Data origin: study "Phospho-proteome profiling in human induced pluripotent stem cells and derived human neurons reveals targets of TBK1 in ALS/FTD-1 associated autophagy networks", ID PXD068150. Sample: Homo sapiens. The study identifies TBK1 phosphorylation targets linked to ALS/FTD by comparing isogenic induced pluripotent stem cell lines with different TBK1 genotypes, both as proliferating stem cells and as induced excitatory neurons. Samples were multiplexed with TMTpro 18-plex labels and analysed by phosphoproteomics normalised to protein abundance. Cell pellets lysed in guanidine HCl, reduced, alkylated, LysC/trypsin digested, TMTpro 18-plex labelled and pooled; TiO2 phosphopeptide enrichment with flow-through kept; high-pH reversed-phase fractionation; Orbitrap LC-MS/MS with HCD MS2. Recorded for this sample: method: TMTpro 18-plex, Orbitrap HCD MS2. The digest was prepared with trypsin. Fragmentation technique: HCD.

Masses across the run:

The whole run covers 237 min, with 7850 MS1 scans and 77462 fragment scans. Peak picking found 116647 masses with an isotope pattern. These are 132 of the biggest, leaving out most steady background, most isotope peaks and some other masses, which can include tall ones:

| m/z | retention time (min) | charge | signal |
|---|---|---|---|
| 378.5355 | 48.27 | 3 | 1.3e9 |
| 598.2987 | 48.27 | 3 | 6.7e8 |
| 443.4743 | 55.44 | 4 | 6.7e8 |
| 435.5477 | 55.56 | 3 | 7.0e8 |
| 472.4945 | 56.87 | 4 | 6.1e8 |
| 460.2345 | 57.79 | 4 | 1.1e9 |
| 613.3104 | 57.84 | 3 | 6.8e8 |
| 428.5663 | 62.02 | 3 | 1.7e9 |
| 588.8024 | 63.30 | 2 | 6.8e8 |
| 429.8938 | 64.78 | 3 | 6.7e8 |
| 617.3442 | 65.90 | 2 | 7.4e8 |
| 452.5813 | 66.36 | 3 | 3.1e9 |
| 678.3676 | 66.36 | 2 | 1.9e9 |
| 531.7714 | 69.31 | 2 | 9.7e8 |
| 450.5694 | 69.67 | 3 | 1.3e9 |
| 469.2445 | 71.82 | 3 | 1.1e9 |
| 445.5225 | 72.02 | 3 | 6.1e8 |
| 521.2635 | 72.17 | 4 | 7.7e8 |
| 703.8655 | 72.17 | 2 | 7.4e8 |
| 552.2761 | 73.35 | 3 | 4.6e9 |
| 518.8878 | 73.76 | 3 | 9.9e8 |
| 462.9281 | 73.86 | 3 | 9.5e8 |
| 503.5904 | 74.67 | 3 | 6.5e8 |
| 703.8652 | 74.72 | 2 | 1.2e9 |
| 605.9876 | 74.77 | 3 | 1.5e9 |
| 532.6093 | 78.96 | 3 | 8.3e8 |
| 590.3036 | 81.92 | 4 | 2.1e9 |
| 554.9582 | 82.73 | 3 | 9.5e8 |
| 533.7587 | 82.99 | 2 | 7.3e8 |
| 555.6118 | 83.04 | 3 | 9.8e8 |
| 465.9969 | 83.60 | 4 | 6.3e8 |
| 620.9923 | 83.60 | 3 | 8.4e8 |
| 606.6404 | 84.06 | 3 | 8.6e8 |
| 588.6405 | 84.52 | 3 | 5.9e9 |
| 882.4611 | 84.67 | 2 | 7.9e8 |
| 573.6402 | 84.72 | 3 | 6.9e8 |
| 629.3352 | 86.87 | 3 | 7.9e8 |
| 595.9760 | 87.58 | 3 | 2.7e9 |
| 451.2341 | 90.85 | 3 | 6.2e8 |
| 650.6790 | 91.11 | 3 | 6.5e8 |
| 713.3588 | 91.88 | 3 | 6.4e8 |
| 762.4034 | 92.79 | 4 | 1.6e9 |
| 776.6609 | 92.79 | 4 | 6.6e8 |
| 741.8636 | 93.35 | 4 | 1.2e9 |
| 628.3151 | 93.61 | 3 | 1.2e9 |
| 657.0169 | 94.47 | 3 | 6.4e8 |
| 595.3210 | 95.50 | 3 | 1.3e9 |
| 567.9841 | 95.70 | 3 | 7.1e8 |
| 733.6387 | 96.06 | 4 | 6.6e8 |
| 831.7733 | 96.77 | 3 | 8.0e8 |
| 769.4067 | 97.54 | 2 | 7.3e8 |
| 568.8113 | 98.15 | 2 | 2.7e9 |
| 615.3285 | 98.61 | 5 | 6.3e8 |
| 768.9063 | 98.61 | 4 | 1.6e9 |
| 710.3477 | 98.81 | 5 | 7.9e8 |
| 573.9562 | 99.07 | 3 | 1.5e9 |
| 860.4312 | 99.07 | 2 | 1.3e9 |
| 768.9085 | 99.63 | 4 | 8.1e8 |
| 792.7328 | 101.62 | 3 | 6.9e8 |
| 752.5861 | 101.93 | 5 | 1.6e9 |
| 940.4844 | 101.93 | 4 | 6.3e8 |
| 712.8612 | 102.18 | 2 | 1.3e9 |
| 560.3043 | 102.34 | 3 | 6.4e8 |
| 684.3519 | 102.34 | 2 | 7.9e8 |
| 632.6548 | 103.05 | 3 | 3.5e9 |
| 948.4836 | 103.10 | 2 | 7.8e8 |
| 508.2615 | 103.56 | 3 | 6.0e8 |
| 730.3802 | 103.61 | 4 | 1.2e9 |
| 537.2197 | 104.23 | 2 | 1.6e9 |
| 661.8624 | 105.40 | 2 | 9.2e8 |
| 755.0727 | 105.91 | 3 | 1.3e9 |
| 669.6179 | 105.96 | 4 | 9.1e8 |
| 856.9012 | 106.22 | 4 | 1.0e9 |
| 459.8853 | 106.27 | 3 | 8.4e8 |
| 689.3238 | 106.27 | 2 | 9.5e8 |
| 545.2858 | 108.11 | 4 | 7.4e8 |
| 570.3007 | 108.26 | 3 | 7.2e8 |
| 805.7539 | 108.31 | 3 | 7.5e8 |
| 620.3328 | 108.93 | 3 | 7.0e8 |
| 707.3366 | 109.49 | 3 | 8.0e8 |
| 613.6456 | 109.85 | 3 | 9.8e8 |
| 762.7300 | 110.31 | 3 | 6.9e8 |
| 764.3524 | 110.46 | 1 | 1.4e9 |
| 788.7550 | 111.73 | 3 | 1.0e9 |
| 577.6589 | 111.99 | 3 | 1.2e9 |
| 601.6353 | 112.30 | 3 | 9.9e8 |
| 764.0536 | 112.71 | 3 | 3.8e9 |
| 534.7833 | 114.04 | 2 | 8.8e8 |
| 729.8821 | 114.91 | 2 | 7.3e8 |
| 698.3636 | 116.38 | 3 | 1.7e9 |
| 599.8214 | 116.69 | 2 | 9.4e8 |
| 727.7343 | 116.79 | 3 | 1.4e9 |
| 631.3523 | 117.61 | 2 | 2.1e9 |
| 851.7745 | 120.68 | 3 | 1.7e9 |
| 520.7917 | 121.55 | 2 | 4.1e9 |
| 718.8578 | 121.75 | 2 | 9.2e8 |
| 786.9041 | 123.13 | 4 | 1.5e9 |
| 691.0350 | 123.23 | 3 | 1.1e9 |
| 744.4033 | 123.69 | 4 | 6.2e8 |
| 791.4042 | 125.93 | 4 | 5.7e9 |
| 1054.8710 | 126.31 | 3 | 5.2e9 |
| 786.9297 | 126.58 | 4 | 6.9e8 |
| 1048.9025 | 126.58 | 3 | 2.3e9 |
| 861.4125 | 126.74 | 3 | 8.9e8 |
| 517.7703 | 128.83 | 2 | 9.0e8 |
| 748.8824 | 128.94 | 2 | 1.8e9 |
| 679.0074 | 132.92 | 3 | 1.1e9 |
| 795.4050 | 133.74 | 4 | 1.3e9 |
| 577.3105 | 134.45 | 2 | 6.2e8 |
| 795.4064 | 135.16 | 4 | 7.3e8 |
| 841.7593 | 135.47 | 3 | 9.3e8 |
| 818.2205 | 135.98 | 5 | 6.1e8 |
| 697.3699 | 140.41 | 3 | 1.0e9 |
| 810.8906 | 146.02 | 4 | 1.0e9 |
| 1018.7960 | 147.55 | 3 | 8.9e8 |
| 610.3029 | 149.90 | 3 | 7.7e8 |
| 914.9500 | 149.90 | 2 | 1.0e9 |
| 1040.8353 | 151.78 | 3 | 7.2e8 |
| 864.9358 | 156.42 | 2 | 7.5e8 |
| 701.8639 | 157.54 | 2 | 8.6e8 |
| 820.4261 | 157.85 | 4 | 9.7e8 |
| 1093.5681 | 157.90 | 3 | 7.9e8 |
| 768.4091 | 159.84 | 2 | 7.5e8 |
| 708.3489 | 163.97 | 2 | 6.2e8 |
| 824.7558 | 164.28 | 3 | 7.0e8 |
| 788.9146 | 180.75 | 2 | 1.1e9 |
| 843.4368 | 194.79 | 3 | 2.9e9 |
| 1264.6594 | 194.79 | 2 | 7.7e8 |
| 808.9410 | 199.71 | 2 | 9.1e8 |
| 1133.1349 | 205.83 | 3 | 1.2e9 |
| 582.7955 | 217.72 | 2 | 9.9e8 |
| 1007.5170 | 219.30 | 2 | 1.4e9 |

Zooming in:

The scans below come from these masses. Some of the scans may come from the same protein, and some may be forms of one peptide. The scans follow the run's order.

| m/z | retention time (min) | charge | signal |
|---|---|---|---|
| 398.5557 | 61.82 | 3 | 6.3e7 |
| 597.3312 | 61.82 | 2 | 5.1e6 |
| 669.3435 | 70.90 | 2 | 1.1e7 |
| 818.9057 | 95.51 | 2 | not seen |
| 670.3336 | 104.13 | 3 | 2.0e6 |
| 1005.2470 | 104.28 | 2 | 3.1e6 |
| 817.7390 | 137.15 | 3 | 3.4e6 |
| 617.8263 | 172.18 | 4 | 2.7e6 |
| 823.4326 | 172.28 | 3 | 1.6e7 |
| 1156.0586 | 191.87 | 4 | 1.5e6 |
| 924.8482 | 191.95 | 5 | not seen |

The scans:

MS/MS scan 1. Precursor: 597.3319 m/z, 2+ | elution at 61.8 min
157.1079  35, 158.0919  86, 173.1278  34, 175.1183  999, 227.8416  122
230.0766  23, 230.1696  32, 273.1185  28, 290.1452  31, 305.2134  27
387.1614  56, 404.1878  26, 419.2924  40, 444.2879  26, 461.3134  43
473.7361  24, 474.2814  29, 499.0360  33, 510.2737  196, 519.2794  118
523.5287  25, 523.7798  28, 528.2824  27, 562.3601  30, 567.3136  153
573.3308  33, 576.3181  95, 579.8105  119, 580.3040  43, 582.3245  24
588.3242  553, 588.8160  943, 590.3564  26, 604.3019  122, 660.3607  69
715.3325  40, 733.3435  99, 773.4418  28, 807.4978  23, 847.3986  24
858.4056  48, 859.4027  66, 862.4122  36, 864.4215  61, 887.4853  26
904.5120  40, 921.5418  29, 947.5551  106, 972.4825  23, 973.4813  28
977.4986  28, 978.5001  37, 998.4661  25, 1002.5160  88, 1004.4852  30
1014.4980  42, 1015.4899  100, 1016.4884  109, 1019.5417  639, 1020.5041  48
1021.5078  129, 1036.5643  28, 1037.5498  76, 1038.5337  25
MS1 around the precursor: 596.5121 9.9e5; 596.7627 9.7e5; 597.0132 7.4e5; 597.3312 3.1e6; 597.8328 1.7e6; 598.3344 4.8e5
Explained peaks:
| m/z | ion |
|---|---|
| 175.12 | y1 +R |
| 290.15 | y2 +D |
| 404.19 | y3 +N |
| 604.30 | y5 +SI |
| 733.34 | y6 +E |
| 461.31 | b1 +[TMTpro]-R |
| 590.36 | b2 +E |
| 904.51 | b5 +SIN |
| 1019.54 | b6 +D |
| 510.27 | b6++ |
| 157.11 | y1-H2O |
| 158.09 | y1-NH3 |
| 273.12 | y2-NH3 |
| 387.16 | y3-NH3 |
| 715.33 | y6-H2O |
| 573.33 | b2-NH3 |
| 660.36 | b3-NH3 |
| 773.44 | b4-NH3 |
| 887.49 | b5-NH3 |
| 1002.52 | b6-NH3 |
| 562.36 | a2 |
| 588.32 | parent-H2O++ |
| 588.82 | parent-NH3++ |
| 230.08 | internal ND |
| 305.21 | whole tag |
Shortlist:
1. [TMTpro]-RESINDR, very strong
From: Tyrosine-protein kinase BAZ1B (BAZ1B, Q9UIG0)

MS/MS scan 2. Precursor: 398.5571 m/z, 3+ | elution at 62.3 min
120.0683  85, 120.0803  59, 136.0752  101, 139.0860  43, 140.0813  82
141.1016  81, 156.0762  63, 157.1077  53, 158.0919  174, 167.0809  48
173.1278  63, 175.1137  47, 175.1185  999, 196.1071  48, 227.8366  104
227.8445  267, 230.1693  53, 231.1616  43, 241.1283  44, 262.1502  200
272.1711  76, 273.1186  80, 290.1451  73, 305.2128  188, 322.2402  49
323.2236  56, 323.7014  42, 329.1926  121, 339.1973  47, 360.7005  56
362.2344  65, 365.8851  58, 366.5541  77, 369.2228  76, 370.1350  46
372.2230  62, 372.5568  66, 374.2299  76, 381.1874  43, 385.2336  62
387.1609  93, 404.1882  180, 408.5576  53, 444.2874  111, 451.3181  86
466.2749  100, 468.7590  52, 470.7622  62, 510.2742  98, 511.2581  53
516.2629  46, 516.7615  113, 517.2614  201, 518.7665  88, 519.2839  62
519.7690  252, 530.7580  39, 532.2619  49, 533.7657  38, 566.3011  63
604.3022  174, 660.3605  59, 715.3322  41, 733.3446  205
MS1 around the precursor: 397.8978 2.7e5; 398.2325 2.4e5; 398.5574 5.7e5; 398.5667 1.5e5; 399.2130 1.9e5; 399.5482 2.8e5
Same neutral mass as scan 1, in a different charge state. Recurring here: that scan's b6++, y1, y2, y3, y5 and y6.
Explained peaks:
| m/z | ion |
|---|---|
| 175.12 | y1 +R |
| 290.15 | y2 +D |
| 404.19 | y3 +N |
| 604.30 | y5 +SI |
| 733.34 | y6 +E |
| 231.16 | b1++ +[TMTpro]-R |
| 339.20 | b3++ +ES |
| 510.27 | b6++ +IND |
| 157.11 | y1-H2O |
| 158.09 | y1-NH3 |
| 273.12 | y2-NH3 |
| 387.16 | y3-NH3 |
| 715.33 | y6-H2O |
| 660.36 | b3-NH3 |
| 305.21 | whole tag |
Shortlist:
1. [TMTpro]-RESINDR, very strong
From: Tyrosine-protein kinase BAZ1B (BAZ1B, Q9UIG0)

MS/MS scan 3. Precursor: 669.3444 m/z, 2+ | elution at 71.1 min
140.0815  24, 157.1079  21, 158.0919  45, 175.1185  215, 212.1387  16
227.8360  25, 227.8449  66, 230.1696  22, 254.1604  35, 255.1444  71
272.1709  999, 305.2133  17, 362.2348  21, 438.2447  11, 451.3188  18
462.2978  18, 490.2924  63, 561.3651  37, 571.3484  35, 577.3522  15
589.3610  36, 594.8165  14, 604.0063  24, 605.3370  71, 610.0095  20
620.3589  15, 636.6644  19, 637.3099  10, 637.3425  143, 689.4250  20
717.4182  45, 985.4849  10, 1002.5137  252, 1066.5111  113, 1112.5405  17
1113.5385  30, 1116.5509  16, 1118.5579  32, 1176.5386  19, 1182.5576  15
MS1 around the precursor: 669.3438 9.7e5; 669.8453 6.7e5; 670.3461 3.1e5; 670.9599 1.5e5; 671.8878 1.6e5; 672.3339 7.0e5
Explained peaks:
| m/z | ion |
|---|---|
| 175.12 | y1 +R |
| 272.17 | y2 +P |
| 362.23 | b1 +[TMTpro]-G |
| 490.29 | b2 +Q |
| 589.36 | b3 +V |
| 717.42 | b4 +Q |
| 1066.51 | b7 +M[Oxidation]SD |
| 157.11 | y1-H2O |
| 158.09 | y1-NH3 |
| 254.16 | y2-H2O |
| 255.14 | y2-NH3 |
| 571.35 | b3-H2O |
| 1002.51 | b7-CH4SO |
| 462.30 | a2 |
| 561.37 | a3 |
| 689.43 | a4 |
| 637.34 | parent-CH4SO++ |
| 305.21 | whole tag |
Shortlist:
1. [TMTpro]-GQVQM[Oxidation]SDPR, very strong
From: Cleavage stimulation factor subunit 2 tau variant (CSTF2T, Q9H0L4)

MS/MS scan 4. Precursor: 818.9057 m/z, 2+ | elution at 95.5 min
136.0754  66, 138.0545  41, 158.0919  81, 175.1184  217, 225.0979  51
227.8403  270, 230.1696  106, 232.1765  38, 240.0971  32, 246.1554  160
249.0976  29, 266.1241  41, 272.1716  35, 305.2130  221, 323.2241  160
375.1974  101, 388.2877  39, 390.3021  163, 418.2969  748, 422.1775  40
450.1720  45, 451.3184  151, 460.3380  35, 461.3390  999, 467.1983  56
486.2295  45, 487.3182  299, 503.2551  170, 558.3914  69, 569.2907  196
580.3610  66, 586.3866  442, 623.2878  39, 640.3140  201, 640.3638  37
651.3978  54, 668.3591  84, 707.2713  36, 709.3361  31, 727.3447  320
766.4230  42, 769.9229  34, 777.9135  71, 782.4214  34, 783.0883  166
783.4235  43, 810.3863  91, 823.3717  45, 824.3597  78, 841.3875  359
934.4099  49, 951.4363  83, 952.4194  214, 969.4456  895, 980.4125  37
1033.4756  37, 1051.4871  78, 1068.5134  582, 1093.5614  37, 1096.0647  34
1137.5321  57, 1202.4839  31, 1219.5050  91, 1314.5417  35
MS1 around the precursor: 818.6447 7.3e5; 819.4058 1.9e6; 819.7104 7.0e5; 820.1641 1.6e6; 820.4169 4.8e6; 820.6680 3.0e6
Explained peaks:
| m/z | ion |
|---|---|
| 175.12 | y1 +R |
| 246.16 | y2 +A |
| 375.20 | y3 +E |
| 503.26 | y4 +Q |
| 640.31 | y5 +H |
| 727.34 | y6 +S |
| 841.39 | y7 +N |
| 969.45 | y8 +Q |
| 1068.51 | y9 +V |
| 1219.51 | y10 +C[Trioxidation] |
| 418.30 | b1 +[TMTpro]-L |
| 569.29 | b2 +C[Trioxidation] |
| 668.36 | b3 +V |
| 158.09 | y1-NH3 |
| 486.23 | y4-NH3 |
| 623.29 | y5-NH3 |
| 709.34 | y6-H2O |
| 823.37 | y7-H2O |
| 824.36 | y7-NH3 |
| 951.44 | y8-H2O |
| 952.42 | y8-NH3 |
| 1051.49 | y9-NH3 |
| 1202.48 | y10-NH3 |
| 390.30 | a1 |
| 640.36 | a3 |
| 810.39 | parent-NH3++ |
| 225.10 | internal SH |
| 266.12 | internal HQ |
| 467.20 | internal QNSH |
| 305.21 | whole tag |
Shortlist:
1. [TMTpro]-LC[Trioxidation]VQNSHQEAR, strong
From: Cleavage stimulation factor subunit 2 tau variant (CSTF2T, Q9H0L4)

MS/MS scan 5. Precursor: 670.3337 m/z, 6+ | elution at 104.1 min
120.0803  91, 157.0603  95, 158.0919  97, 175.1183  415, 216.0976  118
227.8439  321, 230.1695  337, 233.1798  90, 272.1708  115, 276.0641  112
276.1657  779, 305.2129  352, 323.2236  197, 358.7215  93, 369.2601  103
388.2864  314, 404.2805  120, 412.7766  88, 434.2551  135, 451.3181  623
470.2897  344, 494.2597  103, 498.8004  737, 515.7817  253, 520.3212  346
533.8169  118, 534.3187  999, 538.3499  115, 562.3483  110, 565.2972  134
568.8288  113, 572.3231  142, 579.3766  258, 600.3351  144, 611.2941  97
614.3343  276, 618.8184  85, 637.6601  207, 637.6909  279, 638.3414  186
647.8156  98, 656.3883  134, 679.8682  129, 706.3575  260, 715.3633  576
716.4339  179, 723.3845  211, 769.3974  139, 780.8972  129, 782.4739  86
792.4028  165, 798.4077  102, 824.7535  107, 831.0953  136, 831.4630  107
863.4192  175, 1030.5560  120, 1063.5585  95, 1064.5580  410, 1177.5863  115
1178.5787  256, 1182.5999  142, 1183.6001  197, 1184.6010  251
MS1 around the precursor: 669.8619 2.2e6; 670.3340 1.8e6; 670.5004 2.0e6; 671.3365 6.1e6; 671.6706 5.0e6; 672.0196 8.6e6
Explained peaks:
| m/z | ion |
|---|---|
| 451.32 | y1 +K[TMTpro] |
| 579.38 | y2 +Q |
| 716.43 | y3 +H |
| 358.72 | y3++ |
| 831.46 | y4 +D |
| 1030.56 | y6 +AQ |
| 515.78 | y6++ |
| 572.32 | y7++ +I |
| 679.87 | y9++ +SQ |
| 723.38 | y10++ +S |
| 369.26 | b1++ +[TMTpro]-K[TMTpro] |
| 412.78 | b2++ +S |
| 470.29 | b3++ +D |
| 498.80 | b4++ +G |
| 534.32 | b5++ +A |
| 614.33 | b6++ +C[Carbamidomethyl] |
| 562.35 | y2-NH3 |
| 706.36 | b8-H3PO4++ |
| 305.21 | whole tag |
Shortlist:
1. [TMTpro]-K[TMTpro]SDGAC[Carbamidomethyl]DS[Phospho]PSSDK[TMTpro]ENSSQIAQDHQK[TMTpro] via the M+1 peak, weak
2. [TMTpro]-K[TMTpro]SDGAC[Carbamidomethyl]DSPS[Phospho]SDK[TMTpro]EN[Deamidated]SSQIAQDHQK[TMTpro], weak
3. [TMTpro]-K[TMTpro]SDGAC[Carbamidomethyl]DSPS[Phospho]SDK[TMTpro]ENSSQIAQDHQK[TMTpro] via the M+1 peak, very weak
From: Tyrosine-protein kinase BAZ1B (BAZ1B, Q9UIG0)

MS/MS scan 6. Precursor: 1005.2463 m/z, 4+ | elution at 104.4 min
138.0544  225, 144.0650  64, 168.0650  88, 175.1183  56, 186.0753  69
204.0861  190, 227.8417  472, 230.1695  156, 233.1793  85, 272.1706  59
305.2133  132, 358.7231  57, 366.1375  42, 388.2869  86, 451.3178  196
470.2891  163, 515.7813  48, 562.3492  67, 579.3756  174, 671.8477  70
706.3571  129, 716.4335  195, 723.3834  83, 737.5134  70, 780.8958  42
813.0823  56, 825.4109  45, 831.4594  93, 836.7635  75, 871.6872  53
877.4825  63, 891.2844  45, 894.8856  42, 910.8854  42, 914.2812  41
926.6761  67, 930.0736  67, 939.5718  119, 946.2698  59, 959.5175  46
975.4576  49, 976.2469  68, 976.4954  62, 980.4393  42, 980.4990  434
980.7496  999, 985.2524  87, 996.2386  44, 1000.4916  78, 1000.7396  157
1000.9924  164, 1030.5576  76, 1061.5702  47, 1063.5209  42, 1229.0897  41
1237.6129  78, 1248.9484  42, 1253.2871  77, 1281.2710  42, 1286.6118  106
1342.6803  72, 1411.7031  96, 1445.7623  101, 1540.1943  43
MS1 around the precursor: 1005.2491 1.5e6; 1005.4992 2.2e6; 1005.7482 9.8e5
Explained peaks:
| m/z | ion |
|---|---|
| 451.32 | y1 +K[TMTpro] |
| 579.38 | y2 +Q |
| 716.43 | y3 +H |
| 358.72 | y3++ |
| 831.46 | y4 +D |
| 959.52 | y5 +Q |
| 1030.56 | y6 +A |
| 515.78 | y6++ |
| 1445.76 | y10 |
| 723.38 | y10++ |
| 780.90 | y11++ +N[Deamidated] |
| 1061.57 | y13++ +K[TMTpro]E |
| 737.51 | b1 +[TMTpro]-K[TMTpro] |
| 939.57 | b3 +SD |
| 470.29 | b3++ |
| 1342.68 | b7 |
| 671.85 | b7++ |
| 1229.09 | b14++ |
| 1286.61 | b15++ +N[Deamidated] |
| 562.35 | y2-NH3 |
| 1411.70 | b8-H2O |
| 706.36 | b8-H2O++ |
| 1237.61 | b15-H3PO4++ |
| 980.50 | parent-H3PO4++++ |
| 1000.49 | parent-H2O++++ |
| 1000.74 | parent-NH3++++ |
| 305.21 | whole tag |
| 980.75 | parent-H3PO4++++ isotope |
| 1000.99 | parent-NH3++++ isotope |
Shortlist:
1. [TMTpro]-K[TMTpro]SDGAC[Carbamidomethyl]DSPS[Phospho]SDK[TMTpro]EN[Deamidated]SSQIAQDHQK[TMTpro] via the M+1 peak, moderate
2. [TMTpro]-K[TMTpro]SDGAC[Carbamidomethyl]DS[Phospho]PSSDK[TMTpro]ENSSQIAQDHQK[TMTpro] via the M+2 peak, very weak
From: Tyrosine-protein kinase BAZ1B (BAZ1B, Q9UIG0)

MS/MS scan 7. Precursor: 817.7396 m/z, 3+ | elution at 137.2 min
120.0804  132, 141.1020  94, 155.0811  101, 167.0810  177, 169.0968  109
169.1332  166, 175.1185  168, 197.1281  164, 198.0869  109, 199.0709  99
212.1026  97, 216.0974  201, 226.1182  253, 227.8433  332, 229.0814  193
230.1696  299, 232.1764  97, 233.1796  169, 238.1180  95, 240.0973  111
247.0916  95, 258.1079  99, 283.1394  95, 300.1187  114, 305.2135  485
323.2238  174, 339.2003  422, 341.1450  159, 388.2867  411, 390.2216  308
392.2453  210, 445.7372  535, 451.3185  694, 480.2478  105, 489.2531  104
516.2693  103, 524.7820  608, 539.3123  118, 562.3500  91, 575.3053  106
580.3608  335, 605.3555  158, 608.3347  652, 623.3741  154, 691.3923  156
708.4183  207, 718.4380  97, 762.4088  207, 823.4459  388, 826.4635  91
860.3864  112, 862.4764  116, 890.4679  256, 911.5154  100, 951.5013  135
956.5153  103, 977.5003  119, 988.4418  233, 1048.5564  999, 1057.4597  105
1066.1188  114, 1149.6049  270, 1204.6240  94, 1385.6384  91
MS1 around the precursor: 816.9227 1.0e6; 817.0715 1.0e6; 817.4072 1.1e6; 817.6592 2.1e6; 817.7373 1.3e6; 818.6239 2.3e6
Explained peaks:
| m/z | ion |
|---|---|
| 451.32 | y1 +K[TMTpro] |
| 580.36 | y2 +E |
| 708.42 | y3 +Q |
| 823.45 | y4 +D |
| 951.50 | y5 +Q |
| 1048.56 | y6 +P |
| 524.78 | y6++ |
| 1149.60 | y7 +T |
| 575.31 | y7++ |
| 392.25 | b1 +[TMTpro]-S |
| 539.31 | b2 +F |
| 860.39 | b5 +S[Phospho]PG |
| 988.44 | b6 +Q |
| 562.35 | y2-H2O |
| 691.39 | y3-NH3 |
| 516.27 | y6-NH3++ |
| 608.33 | b3-H3PO4 |
| 762.41 | b5-H3PO4 |
| 890.47 | b6-H3PO4 |
| 977.50 | b7-H3PO4 |
| 1057.46 | b7-H2O |
| 1204.62 | b9-H3PO4 |
| 1385.64 | b10-H2O |
| 155.08 | internal PG |
| 198.09 | internal QS-H2O |
| 216.10 | internal QS |
| 226.12 | internal PQ |
| 240.10 | internal QE-H2O |
| 258.11 | internal QE |
| 283.14 | internal PGQ |
| 341.15 | internal PQD |
| 120.08 | imm F |
| 305.21 | whole tag |
Shortlist:
1. [TMTpro]-SFS[Phospho]PGQSQVTPQDQEK[TMTpro], very strong
From: Cleavage stimulation factor subunit 2 tau variant (CSTF2T, Q9H0L4)

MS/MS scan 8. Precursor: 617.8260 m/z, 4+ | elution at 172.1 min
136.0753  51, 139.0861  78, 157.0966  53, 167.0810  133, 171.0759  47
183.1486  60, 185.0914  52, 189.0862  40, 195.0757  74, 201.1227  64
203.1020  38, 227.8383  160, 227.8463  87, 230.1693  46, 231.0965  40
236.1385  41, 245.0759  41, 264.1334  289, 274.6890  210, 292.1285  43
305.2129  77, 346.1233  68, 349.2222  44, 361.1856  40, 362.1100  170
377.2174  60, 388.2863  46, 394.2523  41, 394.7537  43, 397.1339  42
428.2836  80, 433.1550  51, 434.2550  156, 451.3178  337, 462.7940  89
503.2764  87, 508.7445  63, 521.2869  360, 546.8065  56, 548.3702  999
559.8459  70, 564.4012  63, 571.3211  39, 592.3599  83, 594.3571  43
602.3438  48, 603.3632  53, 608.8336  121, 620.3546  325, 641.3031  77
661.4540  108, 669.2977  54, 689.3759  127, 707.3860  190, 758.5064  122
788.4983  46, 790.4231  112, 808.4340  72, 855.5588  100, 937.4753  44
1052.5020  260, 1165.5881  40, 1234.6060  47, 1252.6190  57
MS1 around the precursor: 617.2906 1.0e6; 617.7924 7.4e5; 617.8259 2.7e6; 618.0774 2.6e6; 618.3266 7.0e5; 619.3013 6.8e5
Explained peaks:
| m/z | ion |
|---|---|
| 451.32 | y1 +K[TMTpro] |
| 548.37 | y2 +P |
| 274.69 | y2++ |
| 661.45 | y3 +L |
| 758.51 | y4 +P |
| 855.56 | y5 +P |
| 428.28 | y5++ |
| 608.83 | y8++ +PPS[Phospho] |
| 434.26 | b1 +[TMTpro]-E |
| 521.29 | b2 +S |
| 620.35 | b3 +V |
| 707.39 | b4 +S |
| 808.43 | b5 +T |
| 937.48 | b6 +E |
| 1052.50 | b7 +D |
| 1165.59 | b8 +L |
| 1252.62 | b9 +S |
| 462.79 | y6-H3PO4++ |
| 559.85 | y8-H3PO4++ |
| 603.36 | y9-H3PO4++ |
| 503.28 | b2-H2O |
| 602.34 | b3-H2O |
| 689.38 | b4-H2O |
| 790.42 | b5-H2O |
| 1234.61 | b9-H2O |
| 592.36 | a3 |
| 157.10 | internal SP-CO |
| 167.08 | internal SP-H2O |
| 171.08 | internal ST-H2O |
| 185.09 | internal SP |
| 189.09 | internal ST |
| 201.12 | internal LS |
| 203.10 | internal TE-CO |
| 231.10 | internal TE |
| 245.08 | internal ED |
| 346.12 | internal TED |
| 362.11 | internal PPS[Phospho] |
| 433.16 | internal STED |
| 669.30 | internal PPS[Phospho]PPL |
| 305.21 | whole tag |
Shortlist:
1. [TMTpro]-ESVSTEDLSPPS[Phospho]PPLPK[TMTpro], very strong
From: RE1-silencing transcription factor (REST, Q13127)

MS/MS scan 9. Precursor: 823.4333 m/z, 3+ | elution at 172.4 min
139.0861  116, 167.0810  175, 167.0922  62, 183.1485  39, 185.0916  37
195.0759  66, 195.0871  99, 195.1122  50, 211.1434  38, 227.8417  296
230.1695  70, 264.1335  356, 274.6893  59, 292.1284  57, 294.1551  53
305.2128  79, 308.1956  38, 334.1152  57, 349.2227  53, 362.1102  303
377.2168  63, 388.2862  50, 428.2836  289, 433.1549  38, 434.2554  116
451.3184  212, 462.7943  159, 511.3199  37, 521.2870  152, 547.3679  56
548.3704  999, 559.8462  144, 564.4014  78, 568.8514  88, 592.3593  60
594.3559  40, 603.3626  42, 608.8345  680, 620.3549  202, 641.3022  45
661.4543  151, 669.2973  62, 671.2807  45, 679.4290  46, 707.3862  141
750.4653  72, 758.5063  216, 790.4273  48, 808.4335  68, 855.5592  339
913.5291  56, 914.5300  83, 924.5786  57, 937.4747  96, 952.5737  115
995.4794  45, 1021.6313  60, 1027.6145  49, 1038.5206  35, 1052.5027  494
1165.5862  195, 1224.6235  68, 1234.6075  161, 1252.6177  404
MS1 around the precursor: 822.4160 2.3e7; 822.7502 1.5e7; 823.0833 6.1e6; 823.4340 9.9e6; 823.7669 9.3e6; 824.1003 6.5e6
Same neutral mass as scan 8, in a different charge state and at about the same time. Shared peaks include that scan's y1, y2, y2++, y3, y4, y5, y5++ and y8++.
Explained peaks:
| m/z | ion |
|---|---|
| 451.32 | y1 +K[TMTpro] |
| 548.37 | y2 +P |
| 274.69 | y2++ |
| 661.45 | y3 +L |
| 758.51 | y4 +P |
| 855.56 | y5 +P |
| 428.28 | y5++ |
| 608.83 | y8++ +PPS[Phospho] |
| 434.26 | b1 +[TMTpro]-E |
| 521.29 | b2 +S |
| 620.35 | b3 +V |
| 707.39 | b4 +S |
| 808.43 | b5 +T |
| 937.47 | b6 +E |
| 1052.50 | b7 +D |
| 1165.59 | b8 +L |
| 1252.62 | b9 +S |
| 924.58 | y6-H3PO4 |
| 462.79 | y6-H3PO4++ |
| 1021.63 | y7-H3PO4 |
| 511.32 | y7-H3PO4++ |
| 559.85 | y8-H3PO4++ |
| 603.36 | y9-H3PO4++ |
| 790.43 | b5-H2O |
| 1234.61 | b9-H2O |
| 592.36 | a3 |
| 1224.62 | a9 |
| 167.08 | internal SP-H2O |
| 183.15 | internal PL-CO |
| 185.09 | internal SP |
| 195.11 | internal PP |
| 211.14 | internal PL |
| 308.20 | internal PPL |
| 362.11 | internal PPS[Phospho] |
| 433.15 | internal STED |
| 669.30 | internal PPS[Phospho]PPL |
| 305.21 | whole tag |
Shortlist:
1. [TMTpro]-ESVSTEDLSPPS[Phospho]PPLPK[TMTpro], very strong
From: RE1-silencing transcription factor (REST, Q13127)

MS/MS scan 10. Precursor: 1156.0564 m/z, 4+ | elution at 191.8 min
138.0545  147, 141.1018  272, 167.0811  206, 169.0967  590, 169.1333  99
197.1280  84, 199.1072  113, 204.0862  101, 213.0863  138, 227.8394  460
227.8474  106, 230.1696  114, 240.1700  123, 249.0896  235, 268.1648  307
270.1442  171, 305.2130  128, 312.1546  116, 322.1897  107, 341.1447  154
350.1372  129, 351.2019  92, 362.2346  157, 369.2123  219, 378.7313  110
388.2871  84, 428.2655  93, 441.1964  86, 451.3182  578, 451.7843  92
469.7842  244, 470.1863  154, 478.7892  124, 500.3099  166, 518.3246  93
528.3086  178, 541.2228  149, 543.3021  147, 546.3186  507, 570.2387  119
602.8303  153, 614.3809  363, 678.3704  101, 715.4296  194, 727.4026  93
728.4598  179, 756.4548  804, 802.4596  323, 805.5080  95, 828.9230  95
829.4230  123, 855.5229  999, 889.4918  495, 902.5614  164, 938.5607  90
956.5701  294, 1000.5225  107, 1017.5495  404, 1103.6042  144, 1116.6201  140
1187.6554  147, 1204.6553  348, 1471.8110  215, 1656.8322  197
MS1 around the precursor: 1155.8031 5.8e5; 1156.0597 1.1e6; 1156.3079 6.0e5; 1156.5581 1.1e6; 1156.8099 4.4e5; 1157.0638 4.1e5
Explained peaks:
| m/z | ion |
|---|---|
| 451.32 | y1 +K[TMTpro] |
| 614.38 | y2 +Y |
| 715.43 | y3 +T |
| 802.46 | y4 +S |
| 889.49 | y5 +S |
| 1017.55 | y6 +Q |
| 1116.62 | y7 +V |
| 1187.66 | y8 +A |
| 1656.83 | y12 |
| 828.92 | y12++ |
| 362.23 | b1 +[TMTpro]-G |
| 546.32 | b3 +PS |
| 756.45 | b5 +PL |
| 855.52 | b6 +V |
| 956.57 | b7 +T |
| 1103.60 | b8 +M[Oxidation] |
| 1204.66 | b9 +T |
| 1471.81 | b12 +PAV |
| 1000.52 | y6-NH3 |
| 528.31 | b3-H2O |
| 938.56 | b7-H2O |
| 518.32 | a3 |
| 728.46 | a5 |
| 141.10 | internal PA-CO |
| 169.10 | internal PA |
| 169.13 | internal VP-CO |
| 197.13 | internal VP |
| 199.11 | internal TP |
| 213.09 | internal PD |
| 249.09 | internal TM[Oxidation] |
| 268.16 | internal PAV |
| 270.14 | internal TPA |
| 312.15 | internal PVD |
| 341.14 | internal PDQ |
| 350.14 | internal TM[Oxidation]T |
| 369.21 | internal TPAV |
| 441.20 | internal PVDE |
| 470.19 | internal EPDQ |
| 541.22 | internal PDQEA |
| 570.24 | internal PVDEE |
| 305.21 | whole tag |
| 829.42 | y12++ isotope |
Shortlist:
1. [TMTpro]-GPSPLVTM[Oxidation]TPAVPAVT[Phospho]PVDEESSDGEPDQEAVQSSTYK[TMTpro] via the M+1 peak, weak
2. [TMTpro]-GPSPLVTM[Oxidation]TPAVPAVTPVDEES[Phospho]SDGEPDQEAVQSSTYK[TMTpro] via the M+1 peak, very weak
3. [TMTpro]-GPSPLVTM[Oxidation]TPAVPAVTPVDEESS[Phospho]DGEPDQEAVQSSTYK[TMTpro] via the M+1 peak, very weak
From: Serine/threonine-protein kinase SIK3 (SIK3, Q9Y2K2)

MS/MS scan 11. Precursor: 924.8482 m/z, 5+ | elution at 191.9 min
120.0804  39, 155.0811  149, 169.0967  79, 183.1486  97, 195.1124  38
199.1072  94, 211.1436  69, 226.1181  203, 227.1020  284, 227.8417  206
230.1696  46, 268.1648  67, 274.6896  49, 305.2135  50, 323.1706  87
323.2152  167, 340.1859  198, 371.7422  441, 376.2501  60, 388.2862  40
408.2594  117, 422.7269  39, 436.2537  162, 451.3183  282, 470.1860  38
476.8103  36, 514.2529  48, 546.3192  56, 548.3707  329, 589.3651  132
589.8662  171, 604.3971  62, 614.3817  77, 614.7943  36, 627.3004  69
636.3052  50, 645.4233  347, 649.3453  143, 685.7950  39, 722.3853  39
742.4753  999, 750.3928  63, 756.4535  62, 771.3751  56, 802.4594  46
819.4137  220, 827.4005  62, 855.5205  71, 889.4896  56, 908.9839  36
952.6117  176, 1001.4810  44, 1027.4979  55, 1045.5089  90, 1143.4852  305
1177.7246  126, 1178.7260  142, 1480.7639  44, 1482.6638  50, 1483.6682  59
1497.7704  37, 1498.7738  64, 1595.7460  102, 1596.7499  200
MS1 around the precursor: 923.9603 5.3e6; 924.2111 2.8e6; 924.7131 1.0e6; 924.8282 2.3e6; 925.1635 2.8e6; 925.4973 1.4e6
Explained peaks:
| m/z | ion |
|---|---|
| 451.32 | y1 +K[TMTpro] |
| 614.38 | y2 +Y |
| 802.46 | y4 +ST |
| 889.49 | y5 +S |
| 546.32 | b3 +[TMTpro]-GPS |
| 756.45 | b5 +PL |
| 855.52 | b6 +V |
| 305.21 | whole tag |
Shortlist:
1. [TMTpro]-GPSPLVTM[Oxidation]TPAVPAVT[Phospho]PVDEESSDGEPDQEAVQSSTYK[TMTpro], very weak
2. [TMTpro]-GPSPLVTM[Oxidation]T[Phospho]PAVPAVTPVDEESSDGEPDQEAVQSSTYK[TMTpro], very weak
3. [TMTpro]-GPSPLVTM[Oxidation]TPAVPAVTPVDEESS[Phospho]DGEPDQEAVQSSTYK[TMTpro], very weak
4. [TMTpro]-GPSPLVTM[Oxidation]TPAVPAVTPVDEES[Phospho]SDGEPDQEAVQSSTYK[TMTpro], very weak
From: Serine/threonine-protein kinase SIK3 (SIK3, Q9Y2K2), if the peptide is right

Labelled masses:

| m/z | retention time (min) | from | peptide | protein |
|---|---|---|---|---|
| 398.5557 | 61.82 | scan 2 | [TMTpro]-RESINDR | BAZ1B |
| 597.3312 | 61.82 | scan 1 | [TMTpro]-RESINDR | BAZ1B |
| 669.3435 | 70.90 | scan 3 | [TMTpro]-GQVQM[Oxidation]SDPR | CSTF2T |
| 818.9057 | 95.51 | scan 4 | [TMTpro]-LC[Trioxidation]VQNSHQEAR | CSTF2T |
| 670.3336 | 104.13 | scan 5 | [TMTpro]-K[TMTpro]SDGAC[Carbamidomethyl]DS[Phospho]PSSDK[TMTpro]ENSSQIAQDHQK[TMTpro] via the M+1 peak (modification uncertain) | BAZ1B |
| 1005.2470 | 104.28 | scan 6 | [TMTpro]-K[TMTpro]SDGAC[Carbamidomethyl]DSPS[Phospho]SDK[TMTpro]EN[Deamidated]SSQIAQDHQK[TMTpro] via the M+1 peak (modification uncertain) | BAZ1B |
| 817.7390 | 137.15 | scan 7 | [TMTpro]-SFS[Phospho]PGQSQVTPQDQEK[TMTpro] | CSTF2T |
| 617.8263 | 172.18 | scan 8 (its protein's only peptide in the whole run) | [TMTpro]-ESVSTEDLSPPS[Phospho]PPLPK[TMTpro] | REST (rests on one peptide) |
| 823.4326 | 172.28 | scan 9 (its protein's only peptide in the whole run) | [TMTpro]-ESVSTEDLSPPS[Phospho]PPLPK[TMTpro] | REST (rests on one peptide) |
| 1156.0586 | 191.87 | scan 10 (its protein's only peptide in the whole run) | [TMTpro]-GPSPLVTM[Oxidation]TPAVPAVT[Phospho]PVDEESSDGEPDQEAVQSSTYK[TMTpro] via the M+1 peak (site uncertain) | SIK3 (rests on one peptide) |
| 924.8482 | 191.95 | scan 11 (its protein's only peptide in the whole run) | [TMTpro]-GPSPLVTM[Oxidation]TPAVPAVT[Phospho]PVDEESSDGEPDQEAVQSSTYK[TMTpro] (only a guess) | SIK3, if the peptide is right (rests on one peptide) |

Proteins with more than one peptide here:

- Scans 1, 2, 5 and 6: 2 peptides of Tyrosine-protein kinase BAZ1B (BAZ1B, Q9UIG0). These scans cover residues 151-175 and 187-193 of its 1483 residues.
- Scans 3, 4 and 7: 3 peptides of Cleavage stimulation factor subunit 2 tau variant (CSTF2T, Q9H0L4). These scans cover residues 149-159, 303-311 and 561-576 of its 616 residues.